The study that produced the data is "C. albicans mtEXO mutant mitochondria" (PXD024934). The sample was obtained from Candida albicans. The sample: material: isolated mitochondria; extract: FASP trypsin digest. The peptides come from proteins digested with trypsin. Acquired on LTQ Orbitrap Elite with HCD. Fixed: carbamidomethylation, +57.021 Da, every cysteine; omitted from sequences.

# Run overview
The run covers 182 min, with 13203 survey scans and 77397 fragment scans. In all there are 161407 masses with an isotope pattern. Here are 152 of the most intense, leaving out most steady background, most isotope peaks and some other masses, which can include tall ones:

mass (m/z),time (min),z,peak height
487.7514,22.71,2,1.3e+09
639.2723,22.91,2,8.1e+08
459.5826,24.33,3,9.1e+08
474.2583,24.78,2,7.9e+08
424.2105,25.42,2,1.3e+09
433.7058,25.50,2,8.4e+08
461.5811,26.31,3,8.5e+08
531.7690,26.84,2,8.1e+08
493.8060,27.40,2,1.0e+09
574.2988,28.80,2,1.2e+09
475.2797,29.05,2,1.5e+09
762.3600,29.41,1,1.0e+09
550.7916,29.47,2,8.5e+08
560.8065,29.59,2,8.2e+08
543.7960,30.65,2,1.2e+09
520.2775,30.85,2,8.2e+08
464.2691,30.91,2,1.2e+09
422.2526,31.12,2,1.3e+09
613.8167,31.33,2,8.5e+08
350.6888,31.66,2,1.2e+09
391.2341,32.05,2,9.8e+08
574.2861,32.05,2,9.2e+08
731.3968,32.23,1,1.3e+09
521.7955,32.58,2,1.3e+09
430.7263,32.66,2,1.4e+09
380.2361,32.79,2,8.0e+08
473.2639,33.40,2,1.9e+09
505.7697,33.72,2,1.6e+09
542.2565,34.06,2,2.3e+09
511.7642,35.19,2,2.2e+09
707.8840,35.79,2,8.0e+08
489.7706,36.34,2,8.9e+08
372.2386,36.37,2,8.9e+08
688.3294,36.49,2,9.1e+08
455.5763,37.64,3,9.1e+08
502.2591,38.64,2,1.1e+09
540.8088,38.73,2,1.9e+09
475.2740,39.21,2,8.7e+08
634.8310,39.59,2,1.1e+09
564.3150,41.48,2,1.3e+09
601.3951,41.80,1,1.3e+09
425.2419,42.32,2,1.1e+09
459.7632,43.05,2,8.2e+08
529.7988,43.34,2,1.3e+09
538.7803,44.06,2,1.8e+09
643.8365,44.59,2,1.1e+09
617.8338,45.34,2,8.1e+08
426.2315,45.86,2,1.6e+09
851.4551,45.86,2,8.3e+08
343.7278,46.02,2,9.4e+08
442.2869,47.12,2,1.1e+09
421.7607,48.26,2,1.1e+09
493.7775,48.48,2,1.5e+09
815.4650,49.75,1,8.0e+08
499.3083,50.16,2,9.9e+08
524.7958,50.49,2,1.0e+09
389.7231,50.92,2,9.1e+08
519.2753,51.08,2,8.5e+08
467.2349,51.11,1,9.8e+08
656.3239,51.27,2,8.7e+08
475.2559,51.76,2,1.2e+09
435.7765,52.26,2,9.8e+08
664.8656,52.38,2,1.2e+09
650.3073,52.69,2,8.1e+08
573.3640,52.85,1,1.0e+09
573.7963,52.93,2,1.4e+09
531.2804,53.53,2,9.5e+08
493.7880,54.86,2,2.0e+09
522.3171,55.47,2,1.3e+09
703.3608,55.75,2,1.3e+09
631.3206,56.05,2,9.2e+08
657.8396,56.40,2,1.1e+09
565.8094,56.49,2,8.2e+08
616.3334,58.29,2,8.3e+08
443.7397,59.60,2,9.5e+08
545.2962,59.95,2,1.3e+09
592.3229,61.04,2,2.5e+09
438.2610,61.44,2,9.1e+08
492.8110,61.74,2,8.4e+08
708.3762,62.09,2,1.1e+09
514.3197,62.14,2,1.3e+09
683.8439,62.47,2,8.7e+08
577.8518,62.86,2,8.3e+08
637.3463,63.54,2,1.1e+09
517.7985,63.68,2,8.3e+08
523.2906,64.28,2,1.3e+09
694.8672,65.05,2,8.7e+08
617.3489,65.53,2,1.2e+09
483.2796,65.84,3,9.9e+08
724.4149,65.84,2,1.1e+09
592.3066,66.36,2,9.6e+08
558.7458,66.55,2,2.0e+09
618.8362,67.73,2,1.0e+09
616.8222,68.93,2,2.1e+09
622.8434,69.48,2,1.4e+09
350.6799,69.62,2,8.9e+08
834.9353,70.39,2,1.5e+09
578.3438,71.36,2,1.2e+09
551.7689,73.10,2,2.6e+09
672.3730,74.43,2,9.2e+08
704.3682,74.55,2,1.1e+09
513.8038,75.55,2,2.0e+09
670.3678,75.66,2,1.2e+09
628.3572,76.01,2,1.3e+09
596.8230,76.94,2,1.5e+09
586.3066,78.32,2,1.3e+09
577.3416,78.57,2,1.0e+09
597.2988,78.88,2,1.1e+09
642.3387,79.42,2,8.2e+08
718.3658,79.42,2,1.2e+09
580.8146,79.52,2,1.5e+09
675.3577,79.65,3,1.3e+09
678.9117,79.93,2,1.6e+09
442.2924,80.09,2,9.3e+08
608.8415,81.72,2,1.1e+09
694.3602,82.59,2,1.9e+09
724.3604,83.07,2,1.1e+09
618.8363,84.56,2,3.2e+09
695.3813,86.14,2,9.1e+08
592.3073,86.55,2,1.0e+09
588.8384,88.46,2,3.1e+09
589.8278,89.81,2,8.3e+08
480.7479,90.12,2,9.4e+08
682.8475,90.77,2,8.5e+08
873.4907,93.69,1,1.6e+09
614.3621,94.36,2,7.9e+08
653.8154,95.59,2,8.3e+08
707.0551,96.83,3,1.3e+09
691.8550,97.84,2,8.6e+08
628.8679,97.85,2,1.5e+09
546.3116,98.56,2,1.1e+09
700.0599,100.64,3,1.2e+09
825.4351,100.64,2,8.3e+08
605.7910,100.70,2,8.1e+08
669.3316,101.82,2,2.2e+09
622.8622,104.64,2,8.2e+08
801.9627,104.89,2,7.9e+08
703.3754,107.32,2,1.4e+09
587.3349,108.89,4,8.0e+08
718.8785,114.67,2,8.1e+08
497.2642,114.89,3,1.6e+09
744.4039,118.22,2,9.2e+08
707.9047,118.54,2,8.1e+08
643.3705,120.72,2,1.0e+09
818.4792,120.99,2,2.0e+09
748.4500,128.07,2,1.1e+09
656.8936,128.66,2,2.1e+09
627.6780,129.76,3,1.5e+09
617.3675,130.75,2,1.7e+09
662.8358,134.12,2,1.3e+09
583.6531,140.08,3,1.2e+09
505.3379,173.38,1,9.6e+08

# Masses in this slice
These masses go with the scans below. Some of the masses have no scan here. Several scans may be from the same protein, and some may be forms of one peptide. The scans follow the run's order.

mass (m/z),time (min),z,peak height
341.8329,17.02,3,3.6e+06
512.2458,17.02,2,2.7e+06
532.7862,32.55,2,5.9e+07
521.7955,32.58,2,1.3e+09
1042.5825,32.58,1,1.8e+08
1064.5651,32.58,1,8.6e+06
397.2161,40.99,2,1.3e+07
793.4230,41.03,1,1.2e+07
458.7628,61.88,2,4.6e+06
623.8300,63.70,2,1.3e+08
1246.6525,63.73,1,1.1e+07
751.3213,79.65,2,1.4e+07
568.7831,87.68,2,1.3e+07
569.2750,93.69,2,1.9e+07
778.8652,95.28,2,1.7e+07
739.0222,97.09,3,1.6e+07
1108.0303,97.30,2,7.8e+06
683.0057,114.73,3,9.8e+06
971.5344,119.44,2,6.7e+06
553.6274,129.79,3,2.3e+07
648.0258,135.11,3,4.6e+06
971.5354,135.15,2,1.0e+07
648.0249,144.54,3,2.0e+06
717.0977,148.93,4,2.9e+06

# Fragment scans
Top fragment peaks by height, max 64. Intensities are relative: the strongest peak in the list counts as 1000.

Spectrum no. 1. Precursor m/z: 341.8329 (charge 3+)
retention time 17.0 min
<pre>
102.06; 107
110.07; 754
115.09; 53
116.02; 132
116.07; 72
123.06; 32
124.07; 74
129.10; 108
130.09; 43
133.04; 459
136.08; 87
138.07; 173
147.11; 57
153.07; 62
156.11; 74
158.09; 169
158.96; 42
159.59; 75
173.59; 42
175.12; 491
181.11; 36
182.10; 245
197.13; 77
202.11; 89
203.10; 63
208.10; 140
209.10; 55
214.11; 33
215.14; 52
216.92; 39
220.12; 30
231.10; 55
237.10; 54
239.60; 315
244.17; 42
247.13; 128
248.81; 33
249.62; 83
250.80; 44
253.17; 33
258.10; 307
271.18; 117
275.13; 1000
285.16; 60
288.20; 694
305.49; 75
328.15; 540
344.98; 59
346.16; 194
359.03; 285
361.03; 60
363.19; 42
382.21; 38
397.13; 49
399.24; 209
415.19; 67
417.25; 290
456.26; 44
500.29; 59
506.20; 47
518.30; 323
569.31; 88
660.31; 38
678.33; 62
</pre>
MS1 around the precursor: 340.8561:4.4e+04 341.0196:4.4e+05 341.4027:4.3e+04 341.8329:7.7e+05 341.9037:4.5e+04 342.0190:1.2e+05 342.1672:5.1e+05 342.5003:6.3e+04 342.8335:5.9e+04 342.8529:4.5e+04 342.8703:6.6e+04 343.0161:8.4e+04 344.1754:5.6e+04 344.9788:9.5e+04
Matched peaks: imm E (102.06), imm H (110.07), imm C(cam) (133.04), b2^2 (138.07), y1-NH3 (158.09), b3^2 (173.59), y1 (175.12), int(HA-CO) (181.11), int(TE-CO) (203.10), int(HA) (209.10), int(TE) (231.10), a2 (247.13), y2-NH3 (271.18), b2 (275.13), y2 (288.20), b3-H2O (328.15), b3 (346.16), y3-H2O (399.24), y3 (417.25), y4-H2O (500.29), b4 (506.20), y4 (518.30), y5-H2O (660.31), y5 (678.33)
Suggested sequence: HHACTEIR
Estimated confidence: 0.99
Close rivals: n/a
From: Mitochondrial inner membrane protease ATP23 (ATP23, Q59Z51)

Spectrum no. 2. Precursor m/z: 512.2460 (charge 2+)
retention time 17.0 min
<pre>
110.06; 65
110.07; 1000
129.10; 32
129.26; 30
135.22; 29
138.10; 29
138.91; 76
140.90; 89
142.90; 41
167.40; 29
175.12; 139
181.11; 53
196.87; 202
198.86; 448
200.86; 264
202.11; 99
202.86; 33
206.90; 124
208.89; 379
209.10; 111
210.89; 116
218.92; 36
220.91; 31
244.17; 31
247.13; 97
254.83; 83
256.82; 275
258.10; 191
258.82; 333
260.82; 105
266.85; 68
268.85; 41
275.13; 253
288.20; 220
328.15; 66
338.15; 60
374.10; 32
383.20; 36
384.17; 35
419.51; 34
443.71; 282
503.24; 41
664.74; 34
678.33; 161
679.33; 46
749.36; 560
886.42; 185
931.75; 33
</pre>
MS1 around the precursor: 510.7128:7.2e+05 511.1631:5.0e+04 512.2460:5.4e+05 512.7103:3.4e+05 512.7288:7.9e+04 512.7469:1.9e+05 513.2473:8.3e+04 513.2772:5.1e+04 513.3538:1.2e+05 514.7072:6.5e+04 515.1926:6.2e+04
Same neutral mass as scan 1, in a different charge state and at about the same time. Shared peaks include scan 1's b2, y1, y2 and y5.
Matched peaks: imm H (110.07), y1 (175.12), int(HA-CO) (181.11), int(HA) (209.10), a2 (247.13), b2 (275.13), y2 (288.20), b3-H2O (328.15), y7^2 (443.71), precursor-H2O^2 (503.24), y5 (678.33), y6 (749.36), y7 (886.42)
Suggested sequence: HHACTEIR
Estimated confidence: 0.99
Close rivals: n/a
From: Mitochondrial inner membrane protease ATP23 (ATP23, Q59Z51)

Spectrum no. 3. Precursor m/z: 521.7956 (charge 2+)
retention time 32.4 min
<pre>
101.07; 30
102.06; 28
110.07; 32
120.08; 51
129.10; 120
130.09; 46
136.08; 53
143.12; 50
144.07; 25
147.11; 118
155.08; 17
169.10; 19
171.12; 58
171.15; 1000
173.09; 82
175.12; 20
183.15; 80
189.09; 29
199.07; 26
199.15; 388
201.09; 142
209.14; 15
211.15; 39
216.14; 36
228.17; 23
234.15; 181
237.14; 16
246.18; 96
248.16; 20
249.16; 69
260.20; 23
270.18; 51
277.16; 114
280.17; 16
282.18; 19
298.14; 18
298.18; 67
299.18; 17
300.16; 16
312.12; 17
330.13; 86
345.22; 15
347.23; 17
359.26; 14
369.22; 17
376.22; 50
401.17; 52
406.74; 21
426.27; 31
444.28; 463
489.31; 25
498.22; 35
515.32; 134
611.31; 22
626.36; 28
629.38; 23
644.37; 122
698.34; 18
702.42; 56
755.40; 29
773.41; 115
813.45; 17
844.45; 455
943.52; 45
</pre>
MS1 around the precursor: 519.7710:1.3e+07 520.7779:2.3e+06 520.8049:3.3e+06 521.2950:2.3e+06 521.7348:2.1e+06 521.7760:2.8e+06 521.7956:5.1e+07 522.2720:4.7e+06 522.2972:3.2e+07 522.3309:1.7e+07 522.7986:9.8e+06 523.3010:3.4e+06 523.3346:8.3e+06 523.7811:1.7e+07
Matched peaks: imm E (102.06), y1-H2O (129.10), y1-NH3 (130.09), int(VA-CO) (143.12), y1 (147.11), int(AP) (169.10), int(VA) (171.12), a2 (171.15), int(AE-CO) (173.09), int(PI-CO) (183.15), b2 (199.15), int(AE) (201.09), int(PI) (211.15), y2-H2O (216.14), y2 (234.15), y5-H2O^2 (249.16), b3 (270.18), int(PIS-H2O) (280.17), int(API) (282.18), int(EAP) (298.14), int(PIS) (298.18), int(VAE) (300.16), int(AEE-H2O) (312.12), int(AEE) (330.13), y3 (347.23), int(APIS) (369.22), int(AEEA) (401.17), y4-H2O (426.27), y4 (444.28), y5 (515.32), y6-H2O (626.36), y6 (644.37), y7-H2O (755.40), y7 (773.41), y8 (844.45), y9 (943.52)
Suggested sequence: VVAEEAPISK
Estimated confidence: 0.99
Close rivals: n/a
From: Cytochrome b-c1 complex subunit 2, mitochondrial (QCR2, P83782)

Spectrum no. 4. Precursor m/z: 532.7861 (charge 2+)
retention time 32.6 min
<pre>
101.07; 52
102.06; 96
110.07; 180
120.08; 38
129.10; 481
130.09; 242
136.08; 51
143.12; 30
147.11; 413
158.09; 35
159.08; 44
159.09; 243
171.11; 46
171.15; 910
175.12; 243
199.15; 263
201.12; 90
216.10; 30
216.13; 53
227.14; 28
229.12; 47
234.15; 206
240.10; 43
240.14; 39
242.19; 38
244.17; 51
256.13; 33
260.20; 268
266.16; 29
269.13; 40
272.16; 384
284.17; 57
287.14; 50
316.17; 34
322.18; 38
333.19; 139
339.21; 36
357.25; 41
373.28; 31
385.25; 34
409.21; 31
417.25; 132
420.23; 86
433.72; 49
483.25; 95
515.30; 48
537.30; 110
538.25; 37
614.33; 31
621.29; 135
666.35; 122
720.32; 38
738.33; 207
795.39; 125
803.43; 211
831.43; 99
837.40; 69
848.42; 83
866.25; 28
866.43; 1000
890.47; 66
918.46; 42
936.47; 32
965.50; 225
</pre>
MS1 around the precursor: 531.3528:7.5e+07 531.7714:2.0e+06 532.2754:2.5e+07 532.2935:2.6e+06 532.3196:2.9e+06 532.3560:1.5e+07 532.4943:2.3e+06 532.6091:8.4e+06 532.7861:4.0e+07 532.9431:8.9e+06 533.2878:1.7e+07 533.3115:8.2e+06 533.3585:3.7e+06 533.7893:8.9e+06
Compared with scan 3, the neutral mass is about 21.98 Da heavier. Shared peaks include that scan's b2, y1 and y2. Shifted by that mass: scan 3's y6 to 666.35, y7 to 795.39, y8 to 866.43, y9 to 965.50.
Matched peaks: imm E (102.06), y1-H2O (129.10), y1-NH3 (130.09), int(VA-CO) (143.12), y1 (147.11), int(VA) (171.11), a2 (171.15), b2 (199.15), int(IS) (201.12), y2-H2O (216.13), y2 (234.15), a3 (242.19), y8^2 (433.72), y9^2 (483.25), b6 (621.29), y6 (666.35), y7 (795.39), a8 (803.43), b8 (831.43), y8-H2O (848.42), y8 (866.43), a9 (890.47), b9 (918.46), y9 (965.50)
Suggested sequence: VVAEEAPISK plus a sodium ion in place of a proton (+21.982 Da), site not determined
Estimated confidence: 0.90
Close rivals: n/a
From: Cytochrome b-c1 complex subunit 2, mitochondrial (QCR2, P83782)

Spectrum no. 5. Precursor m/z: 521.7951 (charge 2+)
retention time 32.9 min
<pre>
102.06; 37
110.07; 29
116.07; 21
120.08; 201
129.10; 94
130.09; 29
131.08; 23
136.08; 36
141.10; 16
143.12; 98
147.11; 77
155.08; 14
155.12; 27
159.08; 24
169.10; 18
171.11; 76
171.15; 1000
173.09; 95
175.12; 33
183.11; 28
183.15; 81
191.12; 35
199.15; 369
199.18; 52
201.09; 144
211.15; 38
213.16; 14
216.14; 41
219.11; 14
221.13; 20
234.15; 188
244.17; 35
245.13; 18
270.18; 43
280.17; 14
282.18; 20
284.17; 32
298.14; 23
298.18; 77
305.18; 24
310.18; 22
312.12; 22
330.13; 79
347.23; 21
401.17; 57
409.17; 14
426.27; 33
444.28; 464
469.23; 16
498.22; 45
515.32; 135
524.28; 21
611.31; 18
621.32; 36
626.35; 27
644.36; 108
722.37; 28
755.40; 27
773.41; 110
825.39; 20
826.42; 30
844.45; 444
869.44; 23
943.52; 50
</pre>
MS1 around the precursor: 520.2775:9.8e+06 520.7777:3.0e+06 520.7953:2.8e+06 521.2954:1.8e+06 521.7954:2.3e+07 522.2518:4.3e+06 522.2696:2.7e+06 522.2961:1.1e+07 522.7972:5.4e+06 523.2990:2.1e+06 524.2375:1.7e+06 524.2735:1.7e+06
Same precursor as scan 3. Shared peaks include scan 3's y2, y3, y4, y5, y6, y7, y8 and y9.
Matched peaks: imm E (102.06), y1-H2O (129.10), y1-NH3 (130.09), int(AP-CO) (141.10), y1 (147.11), int(AP) (169.10), a2 (171.15), int(AE-CO) (173.09), int(PI-CO) (183.15), b2 (199.15), int(AE) (201.09), int(PI) (211.15), y2-H2O (216.14), y2 (234.15), b3 (270.18), int(PIS-H2O) (280.17), int(API) (282.18), int(EAP) (298.14), int(PIS) (298.18), int(AEE-H2O) (312.12), int(AEE) (330.13), y3 (347.23), int(AEEA) (401.17), y4-H2O (426.27), y4 (444.28), y5 (515.32), y6-H2O (626.35), y6 (644.36), y7-H2O (755.40), y7 (773.41), y8 (844.45), y9 (943.52)
Suggested sequence: VVAEEAPISK
Estimated confidence: 0.99
Close rivals: n/a
From: Cytochrome b-c1 complex subunit 2, mitochondrial (QCR2, P83782)
Another precursor seems to contribute: VAFTGSTATGK (2+), giving b2 (171.11), y3 (305.18), y7 (621.32), y8 (722.37), y9 (869.44)

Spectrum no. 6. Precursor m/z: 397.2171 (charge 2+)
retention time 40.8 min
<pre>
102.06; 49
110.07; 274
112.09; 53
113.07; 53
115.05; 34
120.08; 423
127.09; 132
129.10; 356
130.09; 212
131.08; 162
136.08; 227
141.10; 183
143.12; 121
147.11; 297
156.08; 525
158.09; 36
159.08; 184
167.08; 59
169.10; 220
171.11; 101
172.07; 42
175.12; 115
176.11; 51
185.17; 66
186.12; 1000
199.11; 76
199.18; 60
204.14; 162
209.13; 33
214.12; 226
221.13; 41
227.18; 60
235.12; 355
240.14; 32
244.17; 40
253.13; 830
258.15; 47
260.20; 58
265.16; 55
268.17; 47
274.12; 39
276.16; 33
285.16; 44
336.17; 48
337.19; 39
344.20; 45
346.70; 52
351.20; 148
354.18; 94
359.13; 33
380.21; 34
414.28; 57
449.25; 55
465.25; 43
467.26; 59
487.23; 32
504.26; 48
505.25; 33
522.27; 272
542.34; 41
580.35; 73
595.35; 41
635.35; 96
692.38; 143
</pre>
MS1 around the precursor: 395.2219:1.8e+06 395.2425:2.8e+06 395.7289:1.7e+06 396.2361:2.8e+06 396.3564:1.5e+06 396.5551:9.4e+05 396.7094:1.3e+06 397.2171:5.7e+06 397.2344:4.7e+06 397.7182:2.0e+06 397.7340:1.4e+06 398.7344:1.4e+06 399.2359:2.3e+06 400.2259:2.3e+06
Matched peaks: imm F (120.08), y1-H2O (129.10), y1-NH3 (130.09), a2 (131.08), y1 (147.11), b2 (159.08), y2-H2O (186.12), y2 (204.14), a3 (244.17), int(LGN) (285.16), y3 (351.20), y4 (465.25), y5-NH3 (505.25), y5 (522.27), y6 (635.35), y7 (692.38)
Suggested sequence: TGLGNFGK
Estimated confidence: 0.99
Close rivals: n/a
From: Mitochondrial inner membrane protease ATP23 (ATP23, Q59Z51)

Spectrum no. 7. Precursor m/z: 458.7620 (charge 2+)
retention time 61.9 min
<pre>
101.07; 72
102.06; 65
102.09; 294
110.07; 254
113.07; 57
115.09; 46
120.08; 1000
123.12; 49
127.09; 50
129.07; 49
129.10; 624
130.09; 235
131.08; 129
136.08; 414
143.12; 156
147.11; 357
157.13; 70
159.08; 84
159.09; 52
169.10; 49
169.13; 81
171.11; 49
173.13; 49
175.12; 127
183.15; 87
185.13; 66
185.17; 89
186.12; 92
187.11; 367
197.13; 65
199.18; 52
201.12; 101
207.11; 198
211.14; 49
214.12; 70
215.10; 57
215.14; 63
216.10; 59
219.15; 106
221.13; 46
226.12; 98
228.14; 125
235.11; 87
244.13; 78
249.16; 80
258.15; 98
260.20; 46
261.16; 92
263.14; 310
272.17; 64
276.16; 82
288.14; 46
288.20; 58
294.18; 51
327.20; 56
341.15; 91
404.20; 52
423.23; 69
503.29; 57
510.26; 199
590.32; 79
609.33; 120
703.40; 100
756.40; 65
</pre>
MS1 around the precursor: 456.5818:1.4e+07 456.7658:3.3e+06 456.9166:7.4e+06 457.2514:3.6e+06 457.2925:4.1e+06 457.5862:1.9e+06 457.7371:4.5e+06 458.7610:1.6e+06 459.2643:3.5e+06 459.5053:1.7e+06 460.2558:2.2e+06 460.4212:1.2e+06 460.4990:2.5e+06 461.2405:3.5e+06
Matched peaks: imm E (102.06), y1-H2O (129.10), y1-NH3 (130.09), y1 (147.11), a2 (185.17), y2-H2O (258.15), y2 (276.16), b3 (327.20), y4 (503.29), y5 (590.32)
Suggested sequence: VINSLNEK
Estimated confidence: 0.65
Close rivals: n/a
From: Kinesin-like protein (KIP1, A0A1D8PT88), if the peptide is right

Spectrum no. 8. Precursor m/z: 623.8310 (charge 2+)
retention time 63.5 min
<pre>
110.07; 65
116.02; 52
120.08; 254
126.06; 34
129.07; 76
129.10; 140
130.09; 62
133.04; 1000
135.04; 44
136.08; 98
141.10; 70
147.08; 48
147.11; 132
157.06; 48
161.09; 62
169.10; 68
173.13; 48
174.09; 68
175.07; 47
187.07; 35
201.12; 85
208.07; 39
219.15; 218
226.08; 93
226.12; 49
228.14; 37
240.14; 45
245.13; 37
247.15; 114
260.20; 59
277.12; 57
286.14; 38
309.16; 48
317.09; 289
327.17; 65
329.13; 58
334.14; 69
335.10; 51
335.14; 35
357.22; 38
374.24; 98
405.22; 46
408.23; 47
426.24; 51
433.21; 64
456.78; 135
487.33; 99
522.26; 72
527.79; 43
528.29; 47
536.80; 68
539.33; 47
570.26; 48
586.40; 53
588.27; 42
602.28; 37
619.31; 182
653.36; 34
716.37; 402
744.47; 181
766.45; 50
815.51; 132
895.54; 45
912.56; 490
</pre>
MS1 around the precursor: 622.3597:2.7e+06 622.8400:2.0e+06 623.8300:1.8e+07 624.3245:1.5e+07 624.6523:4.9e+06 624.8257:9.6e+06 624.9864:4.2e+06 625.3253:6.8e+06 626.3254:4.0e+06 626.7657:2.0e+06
Matched peaks: y1-H2O (129.10), y1-NH3 (130.09), imm C(cam) (133.04), a2 (147.08), y1 (147.11), b2-H2O (157.06), b2 (175.07), int(PAG) (226.12), y2 (260.20), b3-H2O (317.09), int(PAGT) (327.17), int(CPA) (329.13), b3 (335.10), y3-NH3 (357.22), y3 (374.24), int(PAGTV) (426.24), y9^2 (456.78), y4 (487.33), y10-H2O^2 (527.79), y10-H2O^2 isotope (528.29), y10^2 (536.80), int(PAGTVL) (539.33), y5 (586.40), y7 (744.47), y8 (815.51), y9-NH3 (895.54), y9 (912.56)
Suggested sequence: SSCPAGTVLNLK
Estimated confidence: 0.99
Close rivals: n/a
From: Large ribosomal subunit protein mL54 (MRPL37, Q59VH8)

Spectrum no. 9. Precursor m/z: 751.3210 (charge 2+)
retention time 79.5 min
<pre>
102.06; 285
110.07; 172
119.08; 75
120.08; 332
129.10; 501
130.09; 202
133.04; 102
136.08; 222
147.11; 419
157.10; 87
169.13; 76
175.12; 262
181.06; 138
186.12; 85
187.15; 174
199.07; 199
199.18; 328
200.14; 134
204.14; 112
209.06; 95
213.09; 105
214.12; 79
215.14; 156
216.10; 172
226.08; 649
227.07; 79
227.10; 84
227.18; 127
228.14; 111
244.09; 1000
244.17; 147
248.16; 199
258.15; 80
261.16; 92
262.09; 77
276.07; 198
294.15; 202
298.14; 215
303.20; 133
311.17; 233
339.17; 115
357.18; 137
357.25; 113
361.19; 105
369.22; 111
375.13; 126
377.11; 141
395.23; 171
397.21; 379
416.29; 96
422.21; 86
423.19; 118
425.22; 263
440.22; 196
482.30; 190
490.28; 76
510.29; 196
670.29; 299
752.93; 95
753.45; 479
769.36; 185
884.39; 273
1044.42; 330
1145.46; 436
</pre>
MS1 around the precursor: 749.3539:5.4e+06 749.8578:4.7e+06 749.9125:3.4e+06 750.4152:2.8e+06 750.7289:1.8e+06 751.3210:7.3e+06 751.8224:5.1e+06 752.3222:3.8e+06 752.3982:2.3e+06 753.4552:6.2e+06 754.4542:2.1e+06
Matched peaks: a1 (102.06), imm F (120.08), y1-H2O (129.10), y1-NH3 (130.09), imm C(cam) (133.04), y1 (147.11), int(IT-CO) (187.15), int(NI-CO) (200.14), int(IT) (215.14), a2 (216.10), b2-H2O (226.08), b2-NH3 (227.07), int(NI) (228.14), b2 (244.09), y2 (248.16), int(TC) (262.09), int(CD) (276.07), b3-H2O (339.17), b3 (357.18), int(CDV) (375.13), int(TCD) (377.11), y3 (395.23), b4-H2O (440.22), y5 (670.29), y6 (769.36), y7 (884.39), y8 (1044.42), y9 (1145.46)
Suggested sequence: ENITCDVCDFTK
Estimated confidence: 0.99
Close rivals: n/a
From: Mitochondrial inner membrane protease ATP23 (ATP23, Q59Z51)

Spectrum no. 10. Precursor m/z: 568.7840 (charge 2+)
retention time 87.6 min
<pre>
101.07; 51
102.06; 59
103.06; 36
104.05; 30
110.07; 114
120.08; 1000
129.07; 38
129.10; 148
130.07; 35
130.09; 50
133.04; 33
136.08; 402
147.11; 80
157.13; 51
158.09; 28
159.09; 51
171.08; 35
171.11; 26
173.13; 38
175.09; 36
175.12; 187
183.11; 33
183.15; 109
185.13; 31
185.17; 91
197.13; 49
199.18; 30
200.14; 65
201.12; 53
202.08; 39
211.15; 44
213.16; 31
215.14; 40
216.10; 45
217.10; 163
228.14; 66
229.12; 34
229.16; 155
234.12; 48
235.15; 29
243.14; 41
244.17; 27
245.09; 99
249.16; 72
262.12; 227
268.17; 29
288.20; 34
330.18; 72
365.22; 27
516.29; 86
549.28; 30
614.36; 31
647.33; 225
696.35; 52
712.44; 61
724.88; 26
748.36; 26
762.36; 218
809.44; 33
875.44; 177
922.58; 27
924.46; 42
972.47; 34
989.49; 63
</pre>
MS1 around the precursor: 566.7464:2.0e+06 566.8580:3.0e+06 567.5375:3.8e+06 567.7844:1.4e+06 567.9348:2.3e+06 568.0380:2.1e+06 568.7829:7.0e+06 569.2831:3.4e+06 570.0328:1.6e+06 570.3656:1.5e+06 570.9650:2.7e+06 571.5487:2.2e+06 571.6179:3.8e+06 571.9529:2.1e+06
Matched peaks: imm M (104.05), imm F (120.08), y1-NH3 (158.09), y1 (175.12), int(NL-CO) (200.14), int(LD-CO) (201.12), int(NL) (228.14), int(LD) (229.12), a2 (234.12), b2-NH3 (245.09), b2 (262.12), y2 (288.20), y4 (516.29), y5 (647.33), y6 (762.36), y7 (875.44), y8-NH3 (972.47), y8 (989.49)
Suggested sequence: FNLDMNNLR
Estimated confidence: 0.99
Close rivals: n/a
From: Mitochondrial inner membrane protease ATP23 (ATP23, Q59Z51)

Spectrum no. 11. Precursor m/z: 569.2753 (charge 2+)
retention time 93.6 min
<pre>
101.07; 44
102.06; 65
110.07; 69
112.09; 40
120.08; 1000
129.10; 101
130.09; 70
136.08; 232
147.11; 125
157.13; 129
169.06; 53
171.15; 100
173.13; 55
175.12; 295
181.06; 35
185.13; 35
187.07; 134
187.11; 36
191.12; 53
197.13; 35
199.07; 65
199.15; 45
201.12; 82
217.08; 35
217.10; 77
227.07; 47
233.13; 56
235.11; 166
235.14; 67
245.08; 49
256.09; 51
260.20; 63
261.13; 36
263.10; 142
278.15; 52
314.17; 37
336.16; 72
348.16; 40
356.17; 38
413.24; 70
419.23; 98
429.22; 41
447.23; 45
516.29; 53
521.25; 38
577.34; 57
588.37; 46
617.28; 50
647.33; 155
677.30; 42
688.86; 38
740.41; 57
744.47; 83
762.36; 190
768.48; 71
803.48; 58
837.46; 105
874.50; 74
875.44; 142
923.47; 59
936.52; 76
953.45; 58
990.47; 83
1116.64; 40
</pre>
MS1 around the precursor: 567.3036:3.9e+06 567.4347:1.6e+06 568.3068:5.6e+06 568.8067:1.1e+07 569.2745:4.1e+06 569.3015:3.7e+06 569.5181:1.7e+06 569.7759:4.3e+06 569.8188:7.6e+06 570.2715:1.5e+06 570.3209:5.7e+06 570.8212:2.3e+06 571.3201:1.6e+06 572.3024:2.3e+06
Matched peaks: imm R-NH3 (112.09), imm F (120.08), y1 (175.12), a2 (235.11), b2 (263.10), y7-H2O^2 (429.22), y4 (516.29), y5 (647.33), y6 (762.36), y7 (875.44), y8 (990.47)
Suggested sequence: FDLDMNNLR
Estimated confidence: 0.99
Close rivals: n/a
From: Mitochondrial inner membrane protease ATP23 (ATP23, Q59Z51) (or a close relative)

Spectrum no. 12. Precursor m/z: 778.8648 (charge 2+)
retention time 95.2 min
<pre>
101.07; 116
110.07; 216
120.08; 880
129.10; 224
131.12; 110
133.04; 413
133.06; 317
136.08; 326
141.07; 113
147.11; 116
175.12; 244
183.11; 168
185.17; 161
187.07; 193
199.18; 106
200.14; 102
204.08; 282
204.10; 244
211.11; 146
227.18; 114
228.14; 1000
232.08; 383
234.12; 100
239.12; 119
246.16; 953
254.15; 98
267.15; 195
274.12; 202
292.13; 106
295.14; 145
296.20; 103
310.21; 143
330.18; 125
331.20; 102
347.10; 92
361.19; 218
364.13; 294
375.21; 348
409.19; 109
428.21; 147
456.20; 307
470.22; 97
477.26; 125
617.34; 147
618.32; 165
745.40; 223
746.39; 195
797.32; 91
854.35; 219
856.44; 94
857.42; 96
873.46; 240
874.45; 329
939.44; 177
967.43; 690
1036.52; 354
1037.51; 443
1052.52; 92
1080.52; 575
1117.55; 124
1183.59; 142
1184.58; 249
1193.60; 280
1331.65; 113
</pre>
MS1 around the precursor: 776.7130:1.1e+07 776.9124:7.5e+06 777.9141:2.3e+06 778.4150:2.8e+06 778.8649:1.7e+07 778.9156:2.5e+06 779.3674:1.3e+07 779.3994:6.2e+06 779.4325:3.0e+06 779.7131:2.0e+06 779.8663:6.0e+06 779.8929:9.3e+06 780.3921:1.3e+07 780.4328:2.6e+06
Matched peaks: imm H (110.07), imm F (120.08), imm C(cam) (133.04), y1 (133.06), y2-NH3 (187.07), y2 (204.10), y3-NH3 (347.10), y3 (364.13), a5 (428.21), b5 (456.20), b8 (797.32), b9 (854.35), a10 (939.44), b10 (967.43), a11 (1052.52), b11 (1080.52), b12 (1193.60)
Suggested sequence: GGGFHPDEGILLCAN
Estimated confidence: 0.99
Close rivals: n/a
From: Mitochondrial inner membrane protease ATP23 (ATP23, Q59Z51)

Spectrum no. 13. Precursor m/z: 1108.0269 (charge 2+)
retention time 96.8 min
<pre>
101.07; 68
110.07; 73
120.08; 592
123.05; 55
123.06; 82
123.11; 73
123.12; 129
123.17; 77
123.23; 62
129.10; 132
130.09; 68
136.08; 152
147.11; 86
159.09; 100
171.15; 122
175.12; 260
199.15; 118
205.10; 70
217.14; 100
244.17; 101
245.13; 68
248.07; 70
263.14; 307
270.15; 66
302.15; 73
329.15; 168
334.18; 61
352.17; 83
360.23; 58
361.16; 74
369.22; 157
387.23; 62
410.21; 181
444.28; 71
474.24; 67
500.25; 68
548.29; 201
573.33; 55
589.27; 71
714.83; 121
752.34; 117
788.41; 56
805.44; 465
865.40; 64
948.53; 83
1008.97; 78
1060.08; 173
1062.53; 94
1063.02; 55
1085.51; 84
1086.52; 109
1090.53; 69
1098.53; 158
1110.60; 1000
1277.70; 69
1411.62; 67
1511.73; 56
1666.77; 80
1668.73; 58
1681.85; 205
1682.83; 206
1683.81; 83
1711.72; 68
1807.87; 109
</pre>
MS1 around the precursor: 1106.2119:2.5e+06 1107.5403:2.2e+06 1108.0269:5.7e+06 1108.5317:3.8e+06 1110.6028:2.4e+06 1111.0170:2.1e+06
Matched peaks: imm F (120.08), imm W (159.09), a2 (171.15), y1 (175.12), b2 (199.15), b4-H2O (369.22), b4 (387.23), y4 (548.29), y11^2 (714.83), y6-NH3 (788.41), y6 (805.44), precursor-H2O^2 (1098.53), y11-NH3 (1411.62), b14 (1666.77), y13-NH3 (1711.72)
Suggested sequence: VVSTVWNSCFNDTRPFER with an M+1 precursor
Estimated confidence: 0.85
Close rivals: n/a
From: Mitochondrial inner membrane protease ATP23 (ATP23, Q59Z51)

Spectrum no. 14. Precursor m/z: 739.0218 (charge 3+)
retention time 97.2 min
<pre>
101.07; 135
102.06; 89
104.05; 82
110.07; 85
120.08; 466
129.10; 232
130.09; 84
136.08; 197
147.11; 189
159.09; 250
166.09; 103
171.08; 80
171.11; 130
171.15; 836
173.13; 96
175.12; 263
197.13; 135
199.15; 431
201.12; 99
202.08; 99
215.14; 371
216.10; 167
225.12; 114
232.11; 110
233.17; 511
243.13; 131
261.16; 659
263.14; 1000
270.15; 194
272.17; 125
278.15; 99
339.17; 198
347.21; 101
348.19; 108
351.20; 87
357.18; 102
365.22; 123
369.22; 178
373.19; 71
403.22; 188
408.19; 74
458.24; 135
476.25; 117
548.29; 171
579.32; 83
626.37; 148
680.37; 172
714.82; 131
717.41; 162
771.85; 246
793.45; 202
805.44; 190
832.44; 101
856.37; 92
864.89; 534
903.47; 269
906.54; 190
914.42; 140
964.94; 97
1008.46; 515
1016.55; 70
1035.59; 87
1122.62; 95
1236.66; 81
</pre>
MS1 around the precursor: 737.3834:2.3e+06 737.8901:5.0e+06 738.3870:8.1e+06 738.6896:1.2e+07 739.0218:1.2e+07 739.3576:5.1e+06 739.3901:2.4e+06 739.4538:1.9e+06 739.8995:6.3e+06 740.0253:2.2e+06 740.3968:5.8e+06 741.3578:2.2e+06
Matched peaks: imm E (102.06), imm F (120.08), imm W (159.09), a2 (171.15), y1 (175.12), b2 (199.15), b4-H2O (369.22), int(DTR) (373.19), y6^2 (403.22), y4 (548.29), y11^2 (714.82), y12^2 (771.85), y6 (805.44), y13-NH3^2 (856.37), y13^2 (864.89), y14^2 (914.42), y15^2 (964.94), y16^2 (1008.46)
Suggested sequence: VVSTVWNSCFNDTRPFER with an M+1 precursor
Estimated confidence: 0.99
Close rivals: n/a
From: Mitochondrial inner membrane protease ATP23 (ATP23, Q59Z51)

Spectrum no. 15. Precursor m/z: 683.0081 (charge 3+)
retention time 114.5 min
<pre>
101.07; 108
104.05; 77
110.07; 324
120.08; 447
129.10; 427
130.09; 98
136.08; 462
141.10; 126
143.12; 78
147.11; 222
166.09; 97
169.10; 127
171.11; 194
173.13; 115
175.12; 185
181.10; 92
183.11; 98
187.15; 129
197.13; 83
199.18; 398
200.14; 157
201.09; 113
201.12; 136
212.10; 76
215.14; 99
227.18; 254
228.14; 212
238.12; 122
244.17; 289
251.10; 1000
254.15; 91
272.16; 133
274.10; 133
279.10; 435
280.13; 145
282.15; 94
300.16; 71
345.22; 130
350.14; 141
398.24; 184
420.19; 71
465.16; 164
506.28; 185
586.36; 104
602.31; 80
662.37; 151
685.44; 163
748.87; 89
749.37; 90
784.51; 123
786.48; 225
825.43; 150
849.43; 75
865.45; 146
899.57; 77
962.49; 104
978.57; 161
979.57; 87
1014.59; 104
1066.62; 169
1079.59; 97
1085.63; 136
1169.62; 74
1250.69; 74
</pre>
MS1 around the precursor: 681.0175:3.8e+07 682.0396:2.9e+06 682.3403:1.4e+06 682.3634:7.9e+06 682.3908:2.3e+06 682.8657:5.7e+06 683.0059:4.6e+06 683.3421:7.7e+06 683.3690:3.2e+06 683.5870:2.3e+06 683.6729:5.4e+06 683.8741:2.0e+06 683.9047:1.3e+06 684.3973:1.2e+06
Matched peaks: nothing assigned
Suggested sequence: none found

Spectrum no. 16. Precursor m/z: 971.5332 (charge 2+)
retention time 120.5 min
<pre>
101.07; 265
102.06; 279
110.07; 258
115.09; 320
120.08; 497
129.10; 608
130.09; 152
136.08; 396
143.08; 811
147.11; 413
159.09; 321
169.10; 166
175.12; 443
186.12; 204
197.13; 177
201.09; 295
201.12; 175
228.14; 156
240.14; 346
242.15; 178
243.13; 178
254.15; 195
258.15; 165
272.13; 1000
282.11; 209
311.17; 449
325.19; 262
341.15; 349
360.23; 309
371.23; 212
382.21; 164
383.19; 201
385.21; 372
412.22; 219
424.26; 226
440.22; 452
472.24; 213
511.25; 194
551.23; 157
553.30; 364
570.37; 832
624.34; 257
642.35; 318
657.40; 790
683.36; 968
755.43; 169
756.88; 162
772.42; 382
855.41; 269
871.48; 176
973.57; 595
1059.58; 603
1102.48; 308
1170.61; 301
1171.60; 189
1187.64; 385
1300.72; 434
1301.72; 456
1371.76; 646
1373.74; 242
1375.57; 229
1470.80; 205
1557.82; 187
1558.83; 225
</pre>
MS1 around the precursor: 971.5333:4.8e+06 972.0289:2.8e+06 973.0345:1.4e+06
Matched peaks: imm Q (101.07), imm E (102.06), a2 (115.09), y1-H2O (129.10), y1-NH3 (130.09), b2 (143.08), y1 (147.11), int(AE) (201.09), int(LS) (201.12), int(LN) (228.14), int(SVA-H2O) (240.14), int(LQ) (242.15), int(EL) (243.13), int(SVA) (258.15), b3 (272.13), int(PLN) (325.19), y3 (360.23), int(LSVA) (371.23), b4 (385.21), int(SPLN) (412.22), int(PLNV) (424.26), b5 (472.24), b6-H2O (553.30), y5 (570.37), b7-H2O (624.34), b7 (642.35), y6 (657.40), b8 (755.43), y7 (772.42), y8 (871.48), y10 (1059.58), y11-NH3 (1170.61), y11 (1187.64), y12 (1300.72), y12 isotope (1301.72), y13 (1371.76), y14 (1470.80)
Suggested sequence: AAELSVALQSTVDSPLNVK
Estimated confidence: 0.99
Close rivals: n/a
From: Cytochrome b-c1 complex subunit 2, mitochondrial (QCR2, P83782)

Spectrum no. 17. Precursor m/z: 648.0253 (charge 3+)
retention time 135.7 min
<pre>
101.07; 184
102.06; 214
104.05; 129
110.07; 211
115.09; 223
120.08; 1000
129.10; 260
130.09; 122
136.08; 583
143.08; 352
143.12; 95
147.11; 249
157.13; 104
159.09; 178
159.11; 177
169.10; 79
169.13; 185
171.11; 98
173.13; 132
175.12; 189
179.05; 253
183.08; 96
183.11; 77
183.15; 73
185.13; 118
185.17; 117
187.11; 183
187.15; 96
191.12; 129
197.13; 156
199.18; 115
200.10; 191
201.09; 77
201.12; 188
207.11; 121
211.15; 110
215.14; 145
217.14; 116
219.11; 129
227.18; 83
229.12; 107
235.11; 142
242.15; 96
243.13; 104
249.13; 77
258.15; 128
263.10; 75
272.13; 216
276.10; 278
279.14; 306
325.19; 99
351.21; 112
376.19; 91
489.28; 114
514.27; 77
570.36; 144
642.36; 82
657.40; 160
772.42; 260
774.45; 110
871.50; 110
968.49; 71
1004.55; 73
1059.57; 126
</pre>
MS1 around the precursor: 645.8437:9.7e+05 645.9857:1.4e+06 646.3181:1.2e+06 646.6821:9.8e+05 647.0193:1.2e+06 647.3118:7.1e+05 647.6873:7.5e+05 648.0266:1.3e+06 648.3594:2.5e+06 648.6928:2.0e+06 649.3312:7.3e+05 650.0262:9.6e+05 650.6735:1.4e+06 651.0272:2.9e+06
The same neutral mass as scan 16, at another charge, but 15 min later. Shared peaks include that scan's b2, b3, y1, y5, y6, y7, y8 and y10.
Matched peaks: imm Q (101.07), imm E (102.06), a2 (115.09), y1-H2O (129.10), y1-NH3 (130.09), b2 (143.08), y1 (147.11), b3 (272.13), y5 (570.36), y6 (657.40), y7 (772.42), y8 (871.50), y10 (1059.57)
Suggested sequence: AAELSVALQSTVDSPLNVK
Estimated confidence: 0.99
Close rivals: n/a
From: Cytochrome b-c1 complex subunit 2, mitochondrial (QCR2, P83782)

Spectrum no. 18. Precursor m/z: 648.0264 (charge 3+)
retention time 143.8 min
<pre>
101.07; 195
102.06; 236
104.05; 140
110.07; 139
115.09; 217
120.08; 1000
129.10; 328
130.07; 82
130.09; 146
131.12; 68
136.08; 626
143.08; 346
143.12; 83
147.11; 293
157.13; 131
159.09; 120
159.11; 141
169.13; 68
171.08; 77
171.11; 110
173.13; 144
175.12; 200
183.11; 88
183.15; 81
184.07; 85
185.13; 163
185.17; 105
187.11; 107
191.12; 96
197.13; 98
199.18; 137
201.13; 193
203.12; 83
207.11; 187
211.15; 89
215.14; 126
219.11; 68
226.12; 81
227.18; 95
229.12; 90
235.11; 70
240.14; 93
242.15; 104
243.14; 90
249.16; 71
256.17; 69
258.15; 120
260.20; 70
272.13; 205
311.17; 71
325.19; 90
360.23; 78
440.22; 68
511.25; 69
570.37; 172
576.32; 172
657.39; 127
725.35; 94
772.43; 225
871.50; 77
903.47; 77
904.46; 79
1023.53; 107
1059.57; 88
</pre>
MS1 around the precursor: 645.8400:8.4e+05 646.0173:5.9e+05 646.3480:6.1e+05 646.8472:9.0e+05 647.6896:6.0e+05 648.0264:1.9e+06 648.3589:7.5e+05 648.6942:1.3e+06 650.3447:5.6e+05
Same precursor as scan 17, but 8 min later. Recurring here: scan 17's b2, b3, y1, y5, y6, y7, y8 and y10.
Matched peaks: imm Q (101.07), imm E (102.06), a2 (115.09), y1-H2O (129.10), y1-NH3 (130.09), b2 (143.08), y1 (147.11), int(SVA-H2O) (240.14), int(SVA) (258.15), b3 (272.13), int(PLN) (325.19), y3 (360.23), y5 (570.37), y6 (657.39), y7 (772.43), y8 (871.50), y10 (1059.57)
Suggested sequence: AAELSVALQSTVDSPLNVK
Estimated confidence: 0.99
Close rivals: n/a
From: Cytochrome b-c1 complex subunit 2, mitochondrial (QCR2, P83782)

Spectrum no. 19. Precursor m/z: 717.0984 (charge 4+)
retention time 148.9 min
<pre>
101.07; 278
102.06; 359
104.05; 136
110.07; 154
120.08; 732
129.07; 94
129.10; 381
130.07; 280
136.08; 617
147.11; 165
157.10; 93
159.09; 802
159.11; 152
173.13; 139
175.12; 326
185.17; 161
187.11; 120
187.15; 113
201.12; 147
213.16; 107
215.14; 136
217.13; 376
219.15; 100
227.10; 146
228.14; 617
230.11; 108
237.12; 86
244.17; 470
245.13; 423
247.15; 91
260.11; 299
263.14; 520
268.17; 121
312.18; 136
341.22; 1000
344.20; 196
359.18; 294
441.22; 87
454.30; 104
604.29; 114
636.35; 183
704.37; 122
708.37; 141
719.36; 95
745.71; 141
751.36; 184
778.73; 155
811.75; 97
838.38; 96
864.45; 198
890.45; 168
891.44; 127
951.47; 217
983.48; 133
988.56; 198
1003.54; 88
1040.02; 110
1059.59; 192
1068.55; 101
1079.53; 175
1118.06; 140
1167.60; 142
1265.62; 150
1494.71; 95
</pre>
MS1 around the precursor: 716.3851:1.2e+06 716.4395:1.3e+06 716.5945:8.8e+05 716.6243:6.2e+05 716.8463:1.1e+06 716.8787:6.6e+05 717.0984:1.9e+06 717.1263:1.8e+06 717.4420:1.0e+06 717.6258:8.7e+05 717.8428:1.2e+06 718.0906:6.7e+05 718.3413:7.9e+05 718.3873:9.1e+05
Matched peaks: imm E (102.06), imm M (104.05), y1-H2O (129.10), imm Y (136.08), y1 (147.11), imm W (159.09), y2 (244.17), y6 (704.37), y7 (890.45), y8 (1003.54)
Suggested sequence: KGDEPVAKEDSEYPEWLWTMLDPK with an M+2 precursor
Estimated confidence: 0.60
Close rivals: n/a
From: Large ribosomal subunit protein mL54 (MRPL37, Q59VH8), if the peptide is right

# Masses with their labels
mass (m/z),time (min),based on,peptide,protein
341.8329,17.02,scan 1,HHACTEIR,ATP23
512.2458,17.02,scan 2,HHACTEIR,ATP23
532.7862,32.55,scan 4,"VVAEEAPISK plus a sodium ion in place of a proton (+21.982 Da), site not determined",QCR2
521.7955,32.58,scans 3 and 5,VVAEEAPISK,QCR2
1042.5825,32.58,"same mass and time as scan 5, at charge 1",VVAEEAPISK,QCR2
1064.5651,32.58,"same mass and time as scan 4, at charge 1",VVAEEAPISK with a sodium ion in place of a proton (+21.982 Da) (unlocalised),QCR2
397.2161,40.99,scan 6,TGLGNFGK,ATP23
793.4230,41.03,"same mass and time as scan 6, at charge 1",TGLGNFGK,ATP23
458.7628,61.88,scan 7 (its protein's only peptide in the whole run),VINSLNEK (uncertain),"KIP1, if the peptide is right (rests on one peptide)"
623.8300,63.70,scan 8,SSCPAGTVLNLK,MRPL37
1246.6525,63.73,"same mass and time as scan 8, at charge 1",SSCPAGTVLNLK,MRPL37
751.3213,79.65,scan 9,ENITCDVCDFTK,ATP23
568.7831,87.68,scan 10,FNLDMNNLR,ATP23
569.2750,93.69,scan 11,FDLDMNNLR,ATP23 (or a close relative)
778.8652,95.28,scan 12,GGGFHPDEGILLCAN,ATP23
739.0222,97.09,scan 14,VVSTVWNSCFNDTRPFER with an M+1 precursor,ATP23
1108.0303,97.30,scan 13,VVSTVWNSCFNDTRPFER with an M+1 precursor,ATP23
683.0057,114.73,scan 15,unknown,-
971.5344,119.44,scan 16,AAELSVALQSTVDSPLNVK,QCR2
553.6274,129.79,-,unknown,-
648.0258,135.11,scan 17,AAELSVALQSTVDSPLNVK,QCR2
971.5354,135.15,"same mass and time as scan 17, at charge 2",AAELSVALQSTVDSPLNVK,QCR2
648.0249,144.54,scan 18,AAELSVALQSTVDSPLNVK,QCR2
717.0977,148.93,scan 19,KGDEPVAKEDSEYPEWLWTMLDPK with an M+2 precursor (uncertain),"MRPL37, if the peptide is right"

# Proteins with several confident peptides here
- Scans 1, 2, 6, 9, 10, 11, 12, 13 and 14: 7 peptides of Mitochondrial inner membrane protease ATP23 (ATP23, Q59Z51). These scans cover residues 98-124, 149-165, 182-189 and 218-235 of its 238 residues. 1 of the peptides could also come from a close relative.
- Scans 3, 4, 5, 16, 17 and 18: 2 peptides of Cytochrome b-c1 complex subunit 2, mitochondrial (QCR2, P83782). These scans cover residues 328-356 of its 374 residues.